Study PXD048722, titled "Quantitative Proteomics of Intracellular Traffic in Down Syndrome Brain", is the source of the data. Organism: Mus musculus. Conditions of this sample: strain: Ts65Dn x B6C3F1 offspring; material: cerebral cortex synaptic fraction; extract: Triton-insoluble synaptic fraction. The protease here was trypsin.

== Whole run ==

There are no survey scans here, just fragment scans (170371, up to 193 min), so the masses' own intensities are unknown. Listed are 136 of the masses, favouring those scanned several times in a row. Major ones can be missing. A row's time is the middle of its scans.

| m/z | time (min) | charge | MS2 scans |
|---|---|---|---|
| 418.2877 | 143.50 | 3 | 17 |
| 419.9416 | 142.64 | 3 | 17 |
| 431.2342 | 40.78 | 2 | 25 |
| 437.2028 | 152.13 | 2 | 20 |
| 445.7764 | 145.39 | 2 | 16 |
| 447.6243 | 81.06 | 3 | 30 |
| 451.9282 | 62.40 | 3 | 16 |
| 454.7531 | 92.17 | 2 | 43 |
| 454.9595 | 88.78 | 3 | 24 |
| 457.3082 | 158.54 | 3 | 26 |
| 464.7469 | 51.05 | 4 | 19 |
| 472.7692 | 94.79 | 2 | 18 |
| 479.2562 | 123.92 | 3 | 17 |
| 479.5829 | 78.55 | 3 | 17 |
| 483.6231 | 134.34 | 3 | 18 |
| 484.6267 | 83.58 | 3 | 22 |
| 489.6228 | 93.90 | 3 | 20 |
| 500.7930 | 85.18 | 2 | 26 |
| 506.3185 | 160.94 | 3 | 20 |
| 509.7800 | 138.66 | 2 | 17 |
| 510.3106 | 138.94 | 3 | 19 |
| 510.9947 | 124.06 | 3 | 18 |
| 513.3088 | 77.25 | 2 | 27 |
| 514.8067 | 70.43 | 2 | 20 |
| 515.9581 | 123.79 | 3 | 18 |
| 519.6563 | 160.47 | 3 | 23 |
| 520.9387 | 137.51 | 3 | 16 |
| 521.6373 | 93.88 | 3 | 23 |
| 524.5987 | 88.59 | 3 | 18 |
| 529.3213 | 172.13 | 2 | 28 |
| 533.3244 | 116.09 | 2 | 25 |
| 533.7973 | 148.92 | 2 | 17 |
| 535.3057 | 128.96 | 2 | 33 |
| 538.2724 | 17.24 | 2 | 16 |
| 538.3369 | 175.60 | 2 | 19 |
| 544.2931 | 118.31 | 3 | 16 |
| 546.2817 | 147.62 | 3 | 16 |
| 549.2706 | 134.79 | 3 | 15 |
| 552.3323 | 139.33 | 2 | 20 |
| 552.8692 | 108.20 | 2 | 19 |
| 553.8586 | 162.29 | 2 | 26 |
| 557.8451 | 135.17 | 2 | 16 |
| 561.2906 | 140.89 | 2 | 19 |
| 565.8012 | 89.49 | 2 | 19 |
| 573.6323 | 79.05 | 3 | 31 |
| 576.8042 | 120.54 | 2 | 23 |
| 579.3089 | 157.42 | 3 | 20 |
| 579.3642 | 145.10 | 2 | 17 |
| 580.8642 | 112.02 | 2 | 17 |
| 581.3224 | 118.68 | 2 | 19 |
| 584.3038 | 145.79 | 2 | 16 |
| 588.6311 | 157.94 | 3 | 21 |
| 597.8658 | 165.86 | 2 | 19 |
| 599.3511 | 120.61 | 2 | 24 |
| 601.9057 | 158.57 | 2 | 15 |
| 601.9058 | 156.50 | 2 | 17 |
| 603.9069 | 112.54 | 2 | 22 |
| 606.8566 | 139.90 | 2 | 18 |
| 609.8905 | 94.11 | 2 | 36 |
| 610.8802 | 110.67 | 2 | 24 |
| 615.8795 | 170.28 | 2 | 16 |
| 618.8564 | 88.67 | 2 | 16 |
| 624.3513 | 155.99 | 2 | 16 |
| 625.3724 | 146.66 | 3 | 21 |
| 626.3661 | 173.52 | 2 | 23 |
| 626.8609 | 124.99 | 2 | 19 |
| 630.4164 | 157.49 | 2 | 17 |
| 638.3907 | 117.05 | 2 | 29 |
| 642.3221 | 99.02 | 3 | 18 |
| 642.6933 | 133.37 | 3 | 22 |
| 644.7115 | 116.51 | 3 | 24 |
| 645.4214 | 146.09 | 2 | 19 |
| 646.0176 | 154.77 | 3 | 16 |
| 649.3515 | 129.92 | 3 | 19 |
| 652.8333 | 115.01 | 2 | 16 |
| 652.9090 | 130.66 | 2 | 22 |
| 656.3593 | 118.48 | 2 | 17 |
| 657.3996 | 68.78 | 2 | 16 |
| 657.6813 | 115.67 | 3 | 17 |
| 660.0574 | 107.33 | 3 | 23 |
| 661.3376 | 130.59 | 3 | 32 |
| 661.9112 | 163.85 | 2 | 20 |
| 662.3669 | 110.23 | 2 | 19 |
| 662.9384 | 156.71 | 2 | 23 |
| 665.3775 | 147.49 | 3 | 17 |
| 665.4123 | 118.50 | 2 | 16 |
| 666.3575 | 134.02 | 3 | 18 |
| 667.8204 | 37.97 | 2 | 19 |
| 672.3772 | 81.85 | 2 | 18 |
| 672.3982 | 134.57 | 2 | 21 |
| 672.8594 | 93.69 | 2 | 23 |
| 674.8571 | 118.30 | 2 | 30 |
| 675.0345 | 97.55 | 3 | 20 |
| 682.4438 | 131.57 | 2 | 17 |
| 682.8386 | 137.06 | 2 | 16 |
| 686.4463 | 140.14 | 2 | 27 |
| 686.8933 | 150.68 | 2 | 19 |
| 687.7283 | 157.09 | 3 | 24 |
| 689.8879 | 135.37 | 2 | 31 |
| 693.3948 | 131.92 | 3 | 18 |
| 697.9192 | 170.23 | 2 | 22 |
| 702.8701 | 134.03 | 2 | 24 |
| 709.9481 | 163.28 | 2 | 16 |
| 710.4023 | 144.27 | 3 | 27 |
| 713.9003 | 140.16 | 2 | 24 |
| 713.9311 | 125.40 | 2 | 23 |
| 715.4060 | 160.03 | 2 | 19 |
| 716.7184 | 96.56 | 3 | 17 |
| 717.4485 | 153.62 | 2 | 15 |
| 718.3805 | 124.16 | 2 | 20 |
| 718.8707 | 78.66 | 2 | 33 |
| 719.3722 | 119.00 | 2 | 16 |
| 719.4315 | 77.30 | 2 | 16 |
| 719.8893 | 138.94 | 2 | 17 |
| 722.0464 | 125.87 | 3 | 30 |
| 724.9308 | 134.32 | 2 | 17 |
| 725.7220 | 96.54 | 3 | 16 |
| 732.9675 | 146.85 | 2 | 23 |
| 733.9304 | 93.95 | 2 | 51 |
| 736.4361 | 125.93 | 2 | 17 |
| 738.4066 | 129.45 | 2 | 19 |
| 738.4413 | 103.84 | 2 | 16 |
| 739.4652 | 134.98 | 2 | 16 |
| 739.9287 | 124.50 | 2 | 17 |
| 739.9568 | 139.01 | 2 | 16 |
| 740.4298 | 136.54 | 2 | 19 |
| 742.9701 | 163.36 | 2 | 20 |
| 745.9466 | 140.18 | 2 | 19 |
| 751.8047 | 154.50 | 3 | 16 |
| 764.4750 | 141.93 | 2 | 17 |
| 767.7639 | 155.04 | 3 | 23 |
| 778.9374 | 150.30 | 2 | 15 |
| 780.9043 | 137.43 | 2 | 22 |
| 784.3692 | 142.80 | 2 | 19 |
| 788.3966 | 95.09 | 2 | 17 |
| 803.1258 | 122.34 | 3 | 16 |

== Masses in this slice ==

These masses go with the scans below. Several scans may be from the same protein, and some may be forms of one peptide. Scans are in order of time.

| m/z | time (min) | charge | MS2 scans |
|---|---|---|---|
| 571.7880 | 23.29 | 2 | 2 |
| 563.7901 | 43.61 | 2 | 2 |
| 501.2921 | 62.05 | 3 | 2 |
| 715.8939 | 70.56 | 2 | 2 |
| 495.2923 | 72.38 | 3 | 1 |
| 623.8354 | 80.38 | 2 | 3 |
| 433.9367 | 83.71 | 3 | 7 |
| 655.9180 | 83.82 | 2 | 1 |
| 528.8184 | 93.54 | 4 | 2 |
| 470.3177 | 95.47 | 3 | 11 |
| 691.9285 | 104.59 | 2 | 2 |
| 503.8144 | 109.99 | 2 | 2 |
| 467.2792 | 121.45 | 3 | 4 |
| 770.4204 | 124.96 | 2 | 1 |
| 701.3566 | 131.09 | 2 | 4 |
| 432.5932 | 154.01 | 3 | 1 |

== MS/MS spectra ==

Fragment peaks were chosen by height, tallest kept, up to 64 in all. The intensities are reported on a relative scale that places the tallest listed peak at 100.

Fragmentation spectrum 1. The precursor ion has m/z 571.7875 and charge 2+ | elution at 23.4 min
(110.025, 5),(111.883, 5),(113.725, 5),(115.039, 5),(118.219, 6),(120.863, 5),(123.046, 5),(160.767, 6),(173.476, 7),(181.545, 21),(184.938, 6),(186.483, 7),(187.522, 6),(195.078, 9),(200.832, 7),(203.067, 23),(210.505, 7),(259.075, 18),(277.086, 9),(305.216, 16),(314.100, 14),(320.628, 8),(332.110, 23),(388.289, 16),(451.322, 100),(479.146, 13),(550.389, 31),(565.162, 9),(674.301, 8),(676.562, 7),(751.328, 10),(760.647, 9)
Peak assignments:
* 451.322 = y1 +K(tmtpro)
* 550.389 = y2 +V
* 203.067 = b2 +SD
* 332.110 = b3 +E
* 479.146 = b4 +M(ox)
* 314.100 = b3-18
* 259.075 = int(EM(ox)-18)
* 277.086 = int(EM(ox))
* 305.216 = intact tag
Putative IDs:
#1 SDEM(ox)NVK(tmtpro), probability 0.99
Protein: Myosin light polypeptide 6 (Myl6, Q60605)

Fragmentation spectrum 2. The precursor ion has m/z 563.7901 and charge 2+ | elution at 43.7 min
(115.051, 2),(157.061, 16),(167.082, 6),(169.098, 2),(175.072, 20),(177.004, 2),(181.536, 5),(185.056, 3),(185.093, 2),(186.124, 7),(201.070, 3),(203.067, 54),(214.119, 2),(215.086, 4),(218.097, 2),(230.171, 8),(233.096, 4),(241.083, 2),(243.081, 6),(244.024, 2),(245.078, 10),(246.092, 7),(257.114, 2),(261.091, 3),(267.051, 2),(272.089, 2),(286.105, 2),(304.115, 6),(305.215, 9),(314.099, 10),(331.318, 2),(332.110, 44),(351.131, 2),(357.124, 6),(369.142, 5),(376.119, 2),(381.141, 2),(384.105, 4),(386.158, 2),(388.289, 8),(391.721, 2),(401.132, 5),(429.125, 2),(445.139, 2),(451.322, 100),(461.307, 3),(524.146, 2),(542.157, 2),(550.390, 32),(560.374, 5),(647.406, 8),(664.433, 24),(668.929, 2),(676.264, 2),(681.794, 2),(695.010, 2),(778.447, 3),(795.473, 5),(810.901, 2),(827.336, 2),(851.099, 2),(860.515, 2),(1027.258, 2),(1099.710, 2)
Compared with scan 1, this peptide measures about 15.99 Da lighter. Recurring here: scan 1's b2, b3, y1 and y2.
Peak assignments:
* 451.322 = y1 +K(tmtpro)
* 550.390 = y2 +V
* 664.433 = y3 +N
* 795.473 = y4 +M
* 203.067 = b2 +SD
* 332.110 = b3 +E
* 676.264 = b6 +MNV
* 647.406 = y3-17
* 778.447 = y4-17
* 185.056 = b2-18
* 314.099 = b3-18
* 445.139 = b4-18
* 175.072 = a2
* 304.115 = a3
* 186.124 = int(NV-28)
* 214.119 = int(NV)
* 218.097 = int(MN-28)
* 233.096 = int(EM-28)
* 243.081 = int(EM-18)
* 245.078 = int(DE)
* 246.092 = int(MN)
* 261.091 = int(EM)
* 376.119 = int(DEM)
* 305.215 = intact tag
Putative IDs:
#1 SDEMNVK(tmtpro), probability 0.98
Protein: Myosin light polypeptide 6 (Myl6, Q60605)

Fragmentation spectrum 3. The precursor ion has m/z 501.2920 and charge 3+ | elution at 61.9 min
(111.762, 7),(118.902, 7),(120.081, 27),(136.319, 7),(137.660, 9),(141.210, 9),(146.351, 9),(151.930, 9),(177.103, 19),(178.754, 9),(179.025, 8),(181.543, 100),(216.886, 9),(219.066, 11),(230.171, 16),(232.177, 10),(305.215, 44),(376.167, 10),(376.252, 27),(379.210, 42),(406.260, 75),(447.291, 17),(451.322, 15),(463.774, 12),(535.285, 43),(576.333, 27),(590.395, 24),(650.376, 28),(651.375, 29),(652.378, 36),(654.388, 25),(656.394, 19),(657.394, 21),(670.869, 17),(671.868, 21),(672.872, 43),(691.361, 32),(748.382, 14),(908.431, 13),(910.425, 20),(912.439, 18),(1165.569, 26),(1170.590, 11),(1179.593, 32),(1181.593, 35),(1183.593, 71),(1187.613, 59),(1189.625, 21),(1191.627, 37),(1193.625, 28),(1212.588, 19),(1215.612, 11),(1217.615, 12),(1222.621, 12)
Peak assignments:
* 451.322 = y1 +K(tmtpro)
* 406.260 = y4^2 +GFR
* 463.774 = y5^2 +D
* 376.252 = b1 +(tmtpro)-A
* 447.291 = b2 +A
* 576.333 = b3 +E
* 691.361 = b4 +D
* 748.382 = b5 +G
* 590.395 = y2-17
* 120.081 = Imm-F
* 305.215 = intact tag
Putative IDs:
#1 (tmtpro)-AAEDGFRK(tmtpro), probability 0.99
Protein: Protein kinase C and casein kinase II substrate protein 3 (Pacsin3, Q99JB8)

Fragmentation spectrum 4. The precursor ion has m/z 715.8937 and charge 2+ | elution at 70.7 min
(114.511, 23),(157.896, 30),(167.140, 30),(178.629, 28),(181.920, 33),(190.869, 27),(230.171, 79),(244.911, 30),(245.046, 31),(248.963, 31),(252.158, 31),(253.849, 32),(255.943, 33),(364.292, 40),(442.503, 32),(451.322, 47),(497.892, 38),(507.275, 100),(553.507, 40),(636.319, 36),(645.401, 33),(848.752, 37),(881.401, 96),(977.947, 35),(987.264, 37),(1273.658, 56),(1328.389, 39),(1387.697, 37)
Relative to scan 2, the neutral mass is about 304.21 Da heavier. Shared peaks include that scan's y1. Shifted by that mass: that scan's b2 to 507.275, b3 to 636.319.
Peak assignments:
* 451.322 = y1 +K(tmtpro)
* 507.275 = b2 +(tmtpro)-SD
* 636.319 = b3 +E
* 881.401 = b5 +MN
Putative IDs:
#1 (tmtpro)-SDEMNVK(tmtpro), probability 0.95
Protein: Myosin light polypeptide 6 (Myl6, Q60605)

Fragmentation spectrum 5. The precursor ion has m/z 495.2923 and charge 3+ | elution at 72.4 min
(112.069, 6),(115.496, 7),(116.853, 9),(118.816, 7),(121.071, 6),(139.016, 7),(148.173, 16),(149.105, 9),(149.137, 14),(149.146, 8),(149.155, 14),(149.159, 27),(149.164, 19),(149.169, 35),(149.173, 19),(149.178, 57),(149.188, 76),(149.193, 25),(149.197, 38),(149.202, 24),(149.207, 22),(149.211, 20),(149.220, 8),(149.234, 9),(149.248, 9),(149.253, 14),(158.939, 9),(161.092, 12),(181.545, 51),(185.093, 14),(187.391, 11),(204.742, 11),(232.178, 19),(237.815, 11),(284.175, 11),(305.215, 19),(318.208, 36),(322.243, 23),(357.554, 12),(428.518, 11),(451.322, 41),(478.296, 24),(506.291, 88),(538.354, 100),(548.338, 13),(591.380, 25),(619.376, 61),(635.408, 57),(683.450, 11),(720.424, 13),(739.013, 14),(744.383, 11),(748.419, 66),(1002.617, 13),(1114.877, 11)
Peak assignments:
* 451.322 = y1 +K(tmtpro)
* 538.354 = y2 +S
* 635.408 = y3 +P
* 318.208 = y3^2
* 506.291 = b3 +(tmtpro)-GGS
* 619.376 = b4 +L
* 748.419 = b5 +E
* 478.296 = a3
* 591.380 = a4
* 720.424 = a5
* 305.215 = intact tag
Putative IDs:
#1 (tmtpro)-GGSLETPSK(tmtpro), probability 0.99
Protein: Immunoglobulin-like domain-containing receptor 2 (Ildr2, B5TVM2)

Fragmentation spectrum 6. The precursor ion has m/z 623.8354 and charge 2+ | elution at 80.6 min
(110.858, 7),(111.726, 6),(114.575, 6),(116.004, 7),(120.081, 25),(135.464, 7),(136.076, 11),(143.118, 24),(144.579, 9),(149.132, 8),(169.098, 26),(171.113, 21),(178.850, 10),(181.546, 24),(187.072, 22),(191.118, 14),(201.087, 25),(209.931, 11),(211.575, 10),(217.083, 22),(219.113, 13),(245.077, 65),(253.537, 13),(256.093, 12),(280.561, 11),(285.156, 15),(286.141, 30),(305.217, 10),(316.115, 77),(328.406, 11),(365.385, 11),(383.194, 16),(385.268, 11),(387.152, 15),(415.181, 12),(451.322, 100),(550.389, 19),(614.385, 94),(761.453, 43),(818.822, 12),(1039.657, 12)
Peak assignments: -
Putative IDs: unidentified

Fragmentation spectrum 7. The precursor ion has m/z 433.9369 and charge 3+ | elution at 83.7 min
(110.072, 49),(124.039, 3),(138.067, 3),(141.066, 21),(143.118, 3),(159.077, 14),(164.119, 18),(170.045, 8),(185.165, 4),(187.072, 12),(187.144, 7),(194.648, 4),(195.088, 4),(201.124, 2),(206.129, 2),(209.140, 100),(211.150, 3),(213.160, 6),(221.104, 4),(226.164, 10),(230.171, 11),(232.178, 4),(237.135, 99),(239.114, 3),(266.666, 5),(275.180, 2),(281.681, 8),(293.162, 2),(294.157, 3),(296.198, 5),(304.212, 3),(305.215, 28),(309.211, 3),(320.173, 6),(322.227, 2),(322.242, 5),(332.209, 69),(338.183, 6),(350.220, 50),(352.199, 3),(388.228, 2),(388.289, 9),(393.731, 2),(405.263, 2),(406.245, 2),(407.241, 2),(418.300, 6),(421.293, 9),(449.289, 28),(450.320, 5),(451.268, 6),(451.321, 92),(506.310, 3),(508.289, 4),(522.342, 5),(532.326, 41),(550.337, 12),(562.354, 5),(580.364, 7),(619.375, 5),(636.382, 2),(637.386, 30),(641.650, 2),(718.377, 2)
Peak assignments:
* 451.321 = y1 +K(tmtpro)
* 226.164 = y1^2
* 580.364 = y2 +E
* 637.386 = y3 +G
* 237.135 = b2 +HV
* 350.220 = b3 +L
* 449.289 = b4 +V
* 550.337 = b5 +T
* 562.354 = y2-18
* 281.681 = y2-18^2
* 619.375 = y3-18
* 532.326 = b5-18
* 266.666 = b5-18^2
* 209.140 = a2
* 322.227 = a3
* 421.293 = a4
* 522.342 = a5
* 159.077 = int(GE-28)
* 185.165 = int(VL-28)
* 187.072 = int(GE)
* 201.124 = int(VT)
* 213.160 = int(VL)
* 110.072 = Imm-H
* 305.215 = intact tag
Putative IDs:
#1 HVLVTLGEK(tmtpro), probability 0.99
Protein: Myosin light polypeptide 6 (Myl6, Q60605)

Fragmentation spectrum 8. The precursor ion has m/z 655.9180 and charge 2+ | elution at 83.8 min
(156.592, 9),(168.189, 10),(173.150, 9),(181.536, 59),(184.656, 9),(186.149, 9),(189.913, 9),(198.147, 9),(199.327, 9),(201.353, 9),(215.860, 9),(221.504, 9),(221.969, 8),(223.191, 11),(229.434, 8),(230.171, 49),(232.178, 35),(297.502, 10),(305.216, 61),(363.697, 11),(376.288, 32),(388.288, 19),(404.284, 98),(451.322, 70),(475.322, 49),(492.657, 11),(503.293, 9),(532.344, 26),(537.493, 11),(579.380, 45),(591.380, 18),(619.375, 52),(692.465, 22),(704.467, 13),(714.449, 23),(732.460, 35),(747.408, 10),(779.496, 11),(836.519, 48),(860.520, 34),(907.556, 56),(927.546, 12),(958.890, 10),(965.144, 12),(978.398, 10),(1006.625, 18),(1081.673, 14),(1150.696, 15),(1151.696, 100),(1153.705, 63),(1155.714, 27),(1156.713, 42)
Peak assignments:
* 451.322 = y1 +K(tmtpro)
* 579.380 = y2 +Q
* 692.465 = y3 +L
* 779.496 = y4 +S
* 836.519 = y5 +G
* 907.556 = y6 +A
* 404.284 = b1 +(tmtpro)-V
* 475.322 = b2 +A
* 532.344 = b3 +G
* 619.375 = b4 +S
* 732.460 = b5 +L
* 860.520 = b6 +Q
* 714.449 = b5-18
* 376.288 = a1
* 591.380 = a4
* 704.467 = a5
* 305.216 = intact tag
Putative IDs:
#1 (tmtpro)-VAGSLQK(tmtpro), probability 0.99
Protein: Charged multivesicular body protein 3 (Chmp3, Q9CQ10)

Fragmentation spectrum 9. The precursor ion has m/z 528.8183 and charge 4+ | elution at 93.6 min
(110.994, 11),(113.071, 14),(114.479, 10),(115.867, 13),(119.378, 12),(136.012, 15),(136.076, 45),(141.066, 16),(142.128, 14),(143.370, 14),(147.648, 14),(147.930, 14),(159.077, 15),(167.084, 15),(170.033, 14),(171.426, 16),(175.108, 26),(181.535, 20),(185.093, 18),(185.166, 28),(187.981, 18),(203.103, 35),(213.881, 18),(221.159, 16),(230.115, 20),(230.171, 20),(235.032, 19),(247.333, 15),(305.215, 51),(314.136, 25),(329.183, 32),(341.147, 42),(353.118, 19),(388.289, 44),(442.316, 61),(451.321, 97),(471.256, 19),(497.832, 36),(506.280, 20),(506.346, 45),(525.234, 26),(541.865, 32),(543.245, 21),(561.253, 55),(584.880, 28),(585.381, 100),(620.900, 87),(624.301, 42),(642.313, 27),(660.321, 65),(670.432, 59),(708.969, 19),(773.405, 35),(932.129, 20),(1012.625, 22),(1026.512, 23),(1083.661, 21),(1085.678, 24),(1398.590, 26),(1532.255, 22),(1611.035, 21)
Peak assignments:
* 451.321 = y1 +K(tmtpro)
* 442.316 = y2^2 +K(tmtpro)
* 506.346 = y3^2 +Q
* 541.865 = y4^2 +A
* 585.381 = y5^2 +S
* 620.900 = y6^2 +A
* 670.432 = y7^2 +V
* 203.103 = b2 +TT
* 561.253 = b5 +ETQ
* 660.321 = b6 +V
* 773.405 = b7 +L
* 497.832 = y3-17^2
* 185.093 = b2-18
* 314.136 = b3-18
* 543.245 = b5-18
* 642.313 = b6-18
* 175.108 = a2
* 141.066 = int(AS-18)
* 159.077 = int(AS)
* 230.115 = int(TQ)
* 329.183 = int(TQV)
* 305.215 = intact tag
Putative IDs:
#1 TTETQVLVASAQK(tmtpro)K(tmtpro), probability 0.99
Protein: Histidine--tRNA ligase, cytoplasmic (Hars1, Q61035)

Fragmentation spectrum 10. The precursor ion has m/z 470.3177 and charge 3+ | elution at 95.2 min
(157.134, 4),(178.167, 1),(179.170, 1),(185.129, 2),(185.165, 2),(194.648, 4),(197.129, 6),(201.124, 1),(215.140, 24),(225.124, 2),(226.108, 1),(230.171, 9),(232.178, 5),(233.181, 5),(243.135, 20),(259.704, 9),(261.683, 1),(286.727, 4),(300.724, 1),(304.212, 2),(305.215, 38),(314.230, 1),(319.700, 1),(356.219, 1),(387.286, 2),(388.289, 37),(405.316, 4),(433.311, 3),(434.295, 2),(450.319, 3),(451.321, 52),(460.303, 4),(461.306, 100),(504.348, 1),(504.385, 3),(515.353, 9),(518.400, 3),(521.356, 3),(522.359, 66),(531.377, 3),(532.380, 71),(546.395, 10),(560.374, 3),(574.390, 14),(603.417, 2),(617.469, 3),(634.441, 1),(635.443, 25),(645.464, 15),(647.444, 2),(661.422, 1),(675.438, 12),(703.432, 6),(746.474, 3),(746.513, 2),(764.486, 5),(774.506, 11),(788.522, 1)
Peak assignments:
* 451.321 = y1 +K(tmtpro)
* 522.359 = y2 +A
* 261.683 = y2^2
* 635.443 = y3 +L
* 574.390 = b3 +(tmtpro)-VLG
* 661.422 = b4 +S
* 774.506 = b5 +L
* 433.311 = y1-18
* 434.295 = y1-17
* 504.348 = y2-18
* 546.395 = a3
* 746.513 = a5
* 305.215 = intact tag
Putative IDs:
#1 (tmtpro)-VLGSLLAK(tmtpro), probability 0.70
Protein: Killer cell lectin-like receptor H1 (Klrh1, Q58A37), if the peptide is right

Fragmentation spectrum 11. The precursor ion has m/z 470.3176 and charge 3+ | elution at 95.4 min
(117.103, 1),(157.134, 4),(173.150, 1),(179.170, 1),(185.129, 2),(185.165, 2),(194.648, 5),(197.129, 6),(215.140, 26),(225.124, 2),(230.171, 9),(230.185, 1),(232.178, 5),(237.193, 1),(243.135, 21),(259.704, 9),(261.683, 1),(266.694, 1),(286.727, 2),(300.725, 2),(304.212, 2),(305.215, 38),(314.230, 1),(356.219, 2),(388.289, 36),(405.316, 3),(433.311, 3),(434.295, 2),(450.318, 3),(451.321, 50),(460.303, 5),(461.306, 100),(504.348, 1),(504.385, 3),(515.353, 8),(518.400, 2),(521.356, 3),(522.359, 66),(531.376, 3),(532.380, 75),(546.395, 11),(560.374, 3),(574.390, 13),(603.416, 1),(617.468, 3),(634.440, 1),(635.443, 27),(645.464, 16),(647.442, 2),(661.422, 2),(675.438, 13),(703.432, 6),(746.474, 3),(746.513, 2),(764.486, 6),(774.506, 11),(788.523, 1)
Peak assignments:
* 451.321 = y1 +K(tmtpro)
* 522.359 = y2 +A
* 261.683 = y2^2
* 635.443 = y3 +L
* 574.390 = b3 +(tmtpro)-VLG
* 661.422 = b4 +S
* 774.506 = b5 +L
* 433.311 = y1-18
* 434.295 = y1-17
* 504.348 = y2-18
* 546.395 = a3
* 746.513 = a5
* 305.215 = intact tag
Putative IDs:
#1 (tmtpro)-VLGSLLAK(tmtpro), probability 0.70
Protein: Killer cell lectin-like receptor H1 (Klrh1, Q58A37), if the peptide is right

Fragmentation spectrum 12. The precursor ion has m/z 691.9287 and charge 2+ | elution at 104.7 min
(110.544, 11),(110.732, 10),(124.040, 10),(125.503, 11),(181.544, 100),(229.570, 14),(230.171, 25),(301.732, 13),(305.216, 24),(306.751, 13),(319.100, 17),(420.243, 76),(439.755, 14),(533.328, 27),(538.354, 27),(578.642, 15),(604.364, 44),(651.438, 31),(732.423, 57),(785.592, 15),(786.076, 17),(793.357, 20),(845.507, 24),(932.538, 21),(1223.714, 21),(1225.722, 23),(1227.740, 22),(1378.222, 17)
Peak assignments:
* 538.354 = y2 +SK(tmtpro)
* 651.438 = y3 +L
* 420.243 = b1 +(tmtpro)-D
* 533.328 = b2 +I
* 604.364 = b3 +A
* 732.423 = b4 +Q
* 845.507 = b5 +L
* 932.538 = b6 +S
* 305.216 = intact tag
Putative IDs:
#1 (tmtpro)-DIAQLSK(tmtpro), probability 0.99
Protein: Regulator of microtubule dynamics protein 1 (Rmdn1, Q9DCV4)

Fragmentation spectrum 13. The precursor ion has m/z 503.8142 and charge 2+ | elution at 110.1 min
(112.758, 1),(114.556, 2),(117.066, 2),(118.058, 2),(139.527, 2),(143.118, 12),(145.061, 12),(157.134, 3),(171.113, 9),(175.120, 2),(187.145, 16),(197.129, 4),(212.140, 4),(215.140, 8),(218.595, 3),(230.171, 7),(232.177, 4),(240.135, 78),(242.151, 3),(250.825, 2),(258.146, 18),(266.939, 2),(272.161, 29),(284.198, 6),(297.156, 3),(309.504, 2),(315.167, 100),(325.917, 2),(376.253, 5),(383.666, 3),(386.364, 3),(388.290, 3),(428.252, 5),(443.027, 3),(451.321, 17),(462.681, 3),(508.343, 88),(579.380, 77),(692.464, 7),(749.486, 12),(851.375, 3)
Compared with scan 8, this peptide measures about 304.21 Da lighter. The peaks in common include scan 8's y1, y2 and y3. Shifted by that mass: that scan's b2 to 171.113, b4 to 315.167, b5 to 428.252.
Peak assignments:
* 451.321 = y1 +K(tmtpro)
* 579.380 = y2 +Q
* 692.464 = y3 +L
* 171.113 = b2 +VA
* 315.167 = b4 +GS
* 428.252 = b5 +L
* 297.156 = b4-18
* 143.118 = a2
* 117.066 = int(GS-28)
* 145.061 = int(GS)
* 240.135 = int(GSL-18)
* 242.151 = int(LQ)
* 258.146 = int(GSL)
Putative IDs:
#1 VAGSLQK(tmtpro), probability 0.70
#2 VASGLQK(tmtpro), probability 0.15
Protein: Charged multivesicular body protein 3 (Chmp3, Q9CQ10), if the peptide is right

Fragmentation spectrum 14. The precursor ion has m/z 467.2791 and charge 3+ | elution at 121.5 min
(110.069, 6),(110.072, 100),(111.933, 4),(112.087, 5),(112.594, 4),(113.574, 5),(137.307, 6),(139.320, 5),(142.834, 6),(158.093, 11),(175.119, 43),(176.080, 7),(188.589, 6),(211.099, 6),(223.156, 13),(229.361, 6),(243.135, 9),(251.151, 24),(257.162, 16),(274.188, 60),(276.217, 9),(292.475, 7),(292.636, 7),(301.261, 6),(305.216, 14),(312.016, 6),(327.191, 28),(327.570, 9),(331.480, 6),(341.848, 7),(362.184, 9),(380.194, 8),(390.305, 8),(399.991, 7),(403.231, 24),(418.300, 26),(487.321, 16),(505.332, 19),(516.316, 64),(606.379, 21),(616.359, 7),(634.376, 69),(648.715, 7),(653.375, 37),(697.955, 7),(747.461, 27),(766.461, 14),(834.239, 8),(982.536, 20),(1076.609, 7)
Peak assignments:
* 175.119 = y1 +R
* 274.188 = y2 +V
* 403.231 = y3 +E
* 516.316 = y4 +L
* 653.375 = y5 +H
* 327.191 = y5^2
* 766.461 = y6 +L
* 982.536 = y8 +SE
* 418.300 = b1 +(tmtpro)-L
* 505.332 = b2 +S
* 634.376 = b3 +E
* 747.461 = b4 +L
* 158.093 = y1-17
* 257.162 = y2-17
* 487.321 = b2-18
* 616.359 = b3-18
* 390.305 = a1
* 606.379 = a3
* 223.156 = int(LH-28)
* 243.135 = int(EL)
* 251.151 = int(LH)
* 362.184 = int(ELH-18)
* 380.194 = int(ELH)
* 110.072 = Imm-H
* 112.087 = Imm-R-17
* 305.216 = intact tag
Putative IDs:
#1 (tmtpro)-LSELHLEVR, probability 0.99
Protein: Protein kinase C and casein kinase II substrate protein 3 (Pacsin3, Q99JB8)

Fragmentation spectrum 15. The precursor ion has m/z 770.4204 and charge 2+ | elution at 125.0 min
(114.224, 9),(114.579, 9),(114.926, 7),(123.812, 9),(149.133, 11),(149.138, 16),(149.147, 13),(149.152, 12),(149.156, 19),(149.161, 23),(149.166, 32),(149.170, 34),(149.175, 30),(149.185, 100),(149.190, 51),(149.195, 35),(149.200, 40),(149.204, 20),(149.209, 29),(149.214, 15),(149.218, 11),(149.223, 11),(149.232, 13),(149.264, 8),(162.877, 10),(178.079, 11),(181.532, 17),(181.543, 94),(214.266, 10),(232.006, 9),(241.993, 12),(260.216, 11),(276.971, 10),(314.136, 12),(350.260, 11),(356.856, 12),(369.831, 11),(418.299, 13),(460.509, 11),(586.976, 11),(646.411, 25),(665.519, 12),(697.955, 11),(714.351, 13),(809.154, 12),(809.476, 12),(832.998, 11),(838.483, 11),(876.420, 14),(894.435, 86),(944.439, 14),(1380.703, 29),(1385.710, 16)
Peak assignments:
* 894.435 = y8
* 418.299 = b1 +(tmtpro)-I
* 646.411 = b3 +LD
* 809.476 = b4 +Y
* 714.351 = y7-17
* 876.420 = y8-18
Putative IDs:
#1 (tmtpro)-ILDYPSEVSGR, probability 0.90
Protein: Muscular LMNA-interacting protein (Mlip, Q5FW52)

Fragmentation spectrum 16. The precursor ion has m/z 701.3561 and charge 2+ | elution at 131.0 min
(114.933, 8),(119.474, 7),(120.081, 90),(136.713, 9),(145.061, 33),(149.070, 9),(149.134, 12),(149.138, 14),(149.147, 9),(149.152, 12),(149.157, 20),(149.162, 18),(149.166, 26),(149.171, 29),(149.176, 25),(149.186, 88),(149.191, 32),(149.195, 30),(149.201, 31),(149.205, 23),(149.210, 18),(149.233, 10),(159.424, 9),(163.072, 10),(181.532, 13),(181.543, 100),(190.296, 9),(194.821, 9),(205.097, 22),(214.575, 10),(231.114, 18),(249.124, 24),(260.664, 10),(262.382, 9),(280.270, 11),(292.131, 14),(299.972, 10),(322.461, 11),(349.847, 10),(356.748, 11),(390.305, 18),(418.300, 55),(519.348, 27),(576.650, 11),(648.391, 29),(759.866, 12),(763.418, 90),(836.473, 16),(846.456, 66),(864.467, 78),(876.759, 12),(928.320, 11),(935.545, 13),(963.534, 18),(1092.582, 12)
Peak assignments:
* 163.072 = y2 +GS
* 418.300 = b1 +(tmtpro)-I
* 519.348 = b2 +T
* 648.391 = b3 +E
* 763.418 = b4 +D
* 864.467 = b5 +T
* 963.534 = b6 +V
* 1092.582 = b7 +E
* 145.061 = y2-18
* 292.131 = y3-18
* 846.456 = b5-18
* 390.305 = a1
* 836.473 = a5
* 935.545 = a6
* 205.097 = int(FG)
* 120.081 = Imm-F
Putative IDs:
#1 (tmtpro)-ITEDTVEFGS, probability 0.99
Protein: ATP-binding cassette sub-family D member 3 (Abcd3, P55096)

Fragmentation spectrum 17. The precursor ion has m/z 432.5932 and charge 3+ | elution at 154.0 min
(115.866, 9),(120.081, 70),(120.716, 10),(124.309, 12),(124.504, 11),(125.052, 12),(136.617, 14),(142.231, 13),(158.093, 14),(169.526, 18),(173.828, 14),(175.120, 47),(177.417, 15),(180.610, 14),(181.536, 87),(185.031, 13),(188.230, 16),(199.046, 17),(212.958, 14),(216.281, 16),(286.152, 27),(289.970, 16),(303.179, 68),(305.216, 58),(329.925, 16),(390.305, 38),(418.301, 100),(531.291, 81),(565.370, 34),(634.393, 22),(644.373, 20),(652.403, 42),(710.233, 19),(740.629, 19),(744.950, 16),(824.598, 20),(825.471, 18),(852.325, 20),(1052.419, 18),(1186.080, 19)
Peak assignments:
* 175.120 = y1 +R
* 303.179 = y2 +Q
* 531.291 = y4 +VE
* 644.373 = y5 +I
* 418.301 = b1 +(tmtpro)-I
* 565.370 = b2 +F
* 652.403 = b3 +S
* 158.093 = y1-17
* 286.152 = y2-17
* 634.393 = b3-18
* 390.305 = a1
* 120.081 = Imm-F
* 305.216 = intact tag
Putative IDs:
#1 (tmtpro)-IFSIVEQR, probability 0.99
Protein: Histidine--tRNA ligase, cytoplasmic (Hars1, Q61035)

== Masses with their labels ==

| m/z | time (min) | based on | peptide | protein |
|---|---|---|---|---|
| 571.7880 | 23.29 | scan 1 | SDEM(ox)NVK(tmtpro) | Myl6 |
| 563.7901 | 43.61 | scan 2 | SDEMNVK(tmtpro) | Myl6 |
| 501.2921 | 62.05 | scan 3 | (tmtpro)-AAEDGFRK(tmtpro) | Pacsin3 |
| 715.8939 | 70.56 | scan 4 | (tmtpro)-SDEMNVK(tmtpro) | Myl6 |
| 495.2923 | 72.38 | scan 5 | (tmtpro)-GGSLETPSK(tmtpro) | Ildr2 |
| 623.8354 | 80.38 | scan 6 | not assigned | - |
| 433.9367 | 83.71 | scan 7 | HVLVTLGEK(tmtpro) | Myl6 |
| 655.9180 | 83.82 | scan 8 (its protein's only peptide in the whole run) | (tmtpro)-VAGSLQK(tmtpro) | Chmp3 (rests on one peptide) |
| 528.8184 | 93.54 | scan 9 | TTETQVLVASAQK(tmtpro)K(tmtpro) | Hars1 |
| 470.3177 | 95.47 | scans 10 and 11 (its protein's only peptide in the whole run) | (tmtpro)-VLGSLLAK(tmtpro) (uncertain) | Klrh1, if the peptide is right (rests on one peptide) |
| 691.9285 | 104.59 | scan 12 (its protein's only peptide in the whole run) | (tmtpro)-DIAQLSK(tmtpro) | Rmdn1 (rests on one peptide) |
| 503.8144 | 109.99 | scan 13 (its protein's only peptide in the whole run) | VAGSLQK(tmtpro) (uncertain) | Chmp3, if the peptide is right (rests on one peptide) |
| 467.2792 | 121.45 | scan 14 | (tmtpro)-LSELHLEVR | Pacsin3 |
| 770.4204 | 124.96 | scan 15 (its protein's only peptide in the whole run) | (tmtpro)-ILDYPSEVSGR | Mlip (rests on one peptide) |
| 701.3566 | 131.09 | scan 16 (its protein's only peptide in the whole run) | (tmtpro)-ITEDTVEFGS | Abcd3 (rests on one peptide) |
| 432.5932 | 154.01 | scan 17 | (tmtpro)-IFSIVEQR | Hars1 |

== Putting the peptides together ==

- Scans 1, 2, 4 and 7: 2 peptides of Myosin light polypeptide 6 (Myl6, Q60605). These scans cover residues 57-63 and 111-119 of its 151 residues.
- Scans 3 and 14: 2 peptides of Protein kinase C and casein kinase II substrate protein 3 (Pacsin3, Q99JB8). These scans cover residues 91-99 and 131-138 of its 424 residues.
- Scans 9 and 17: 2 peptides of Histidine--tRNA ligase, cytoplasmic (Hars1, Q61035). These scans cover residues 389-396 and 406-419 of its 509 residues.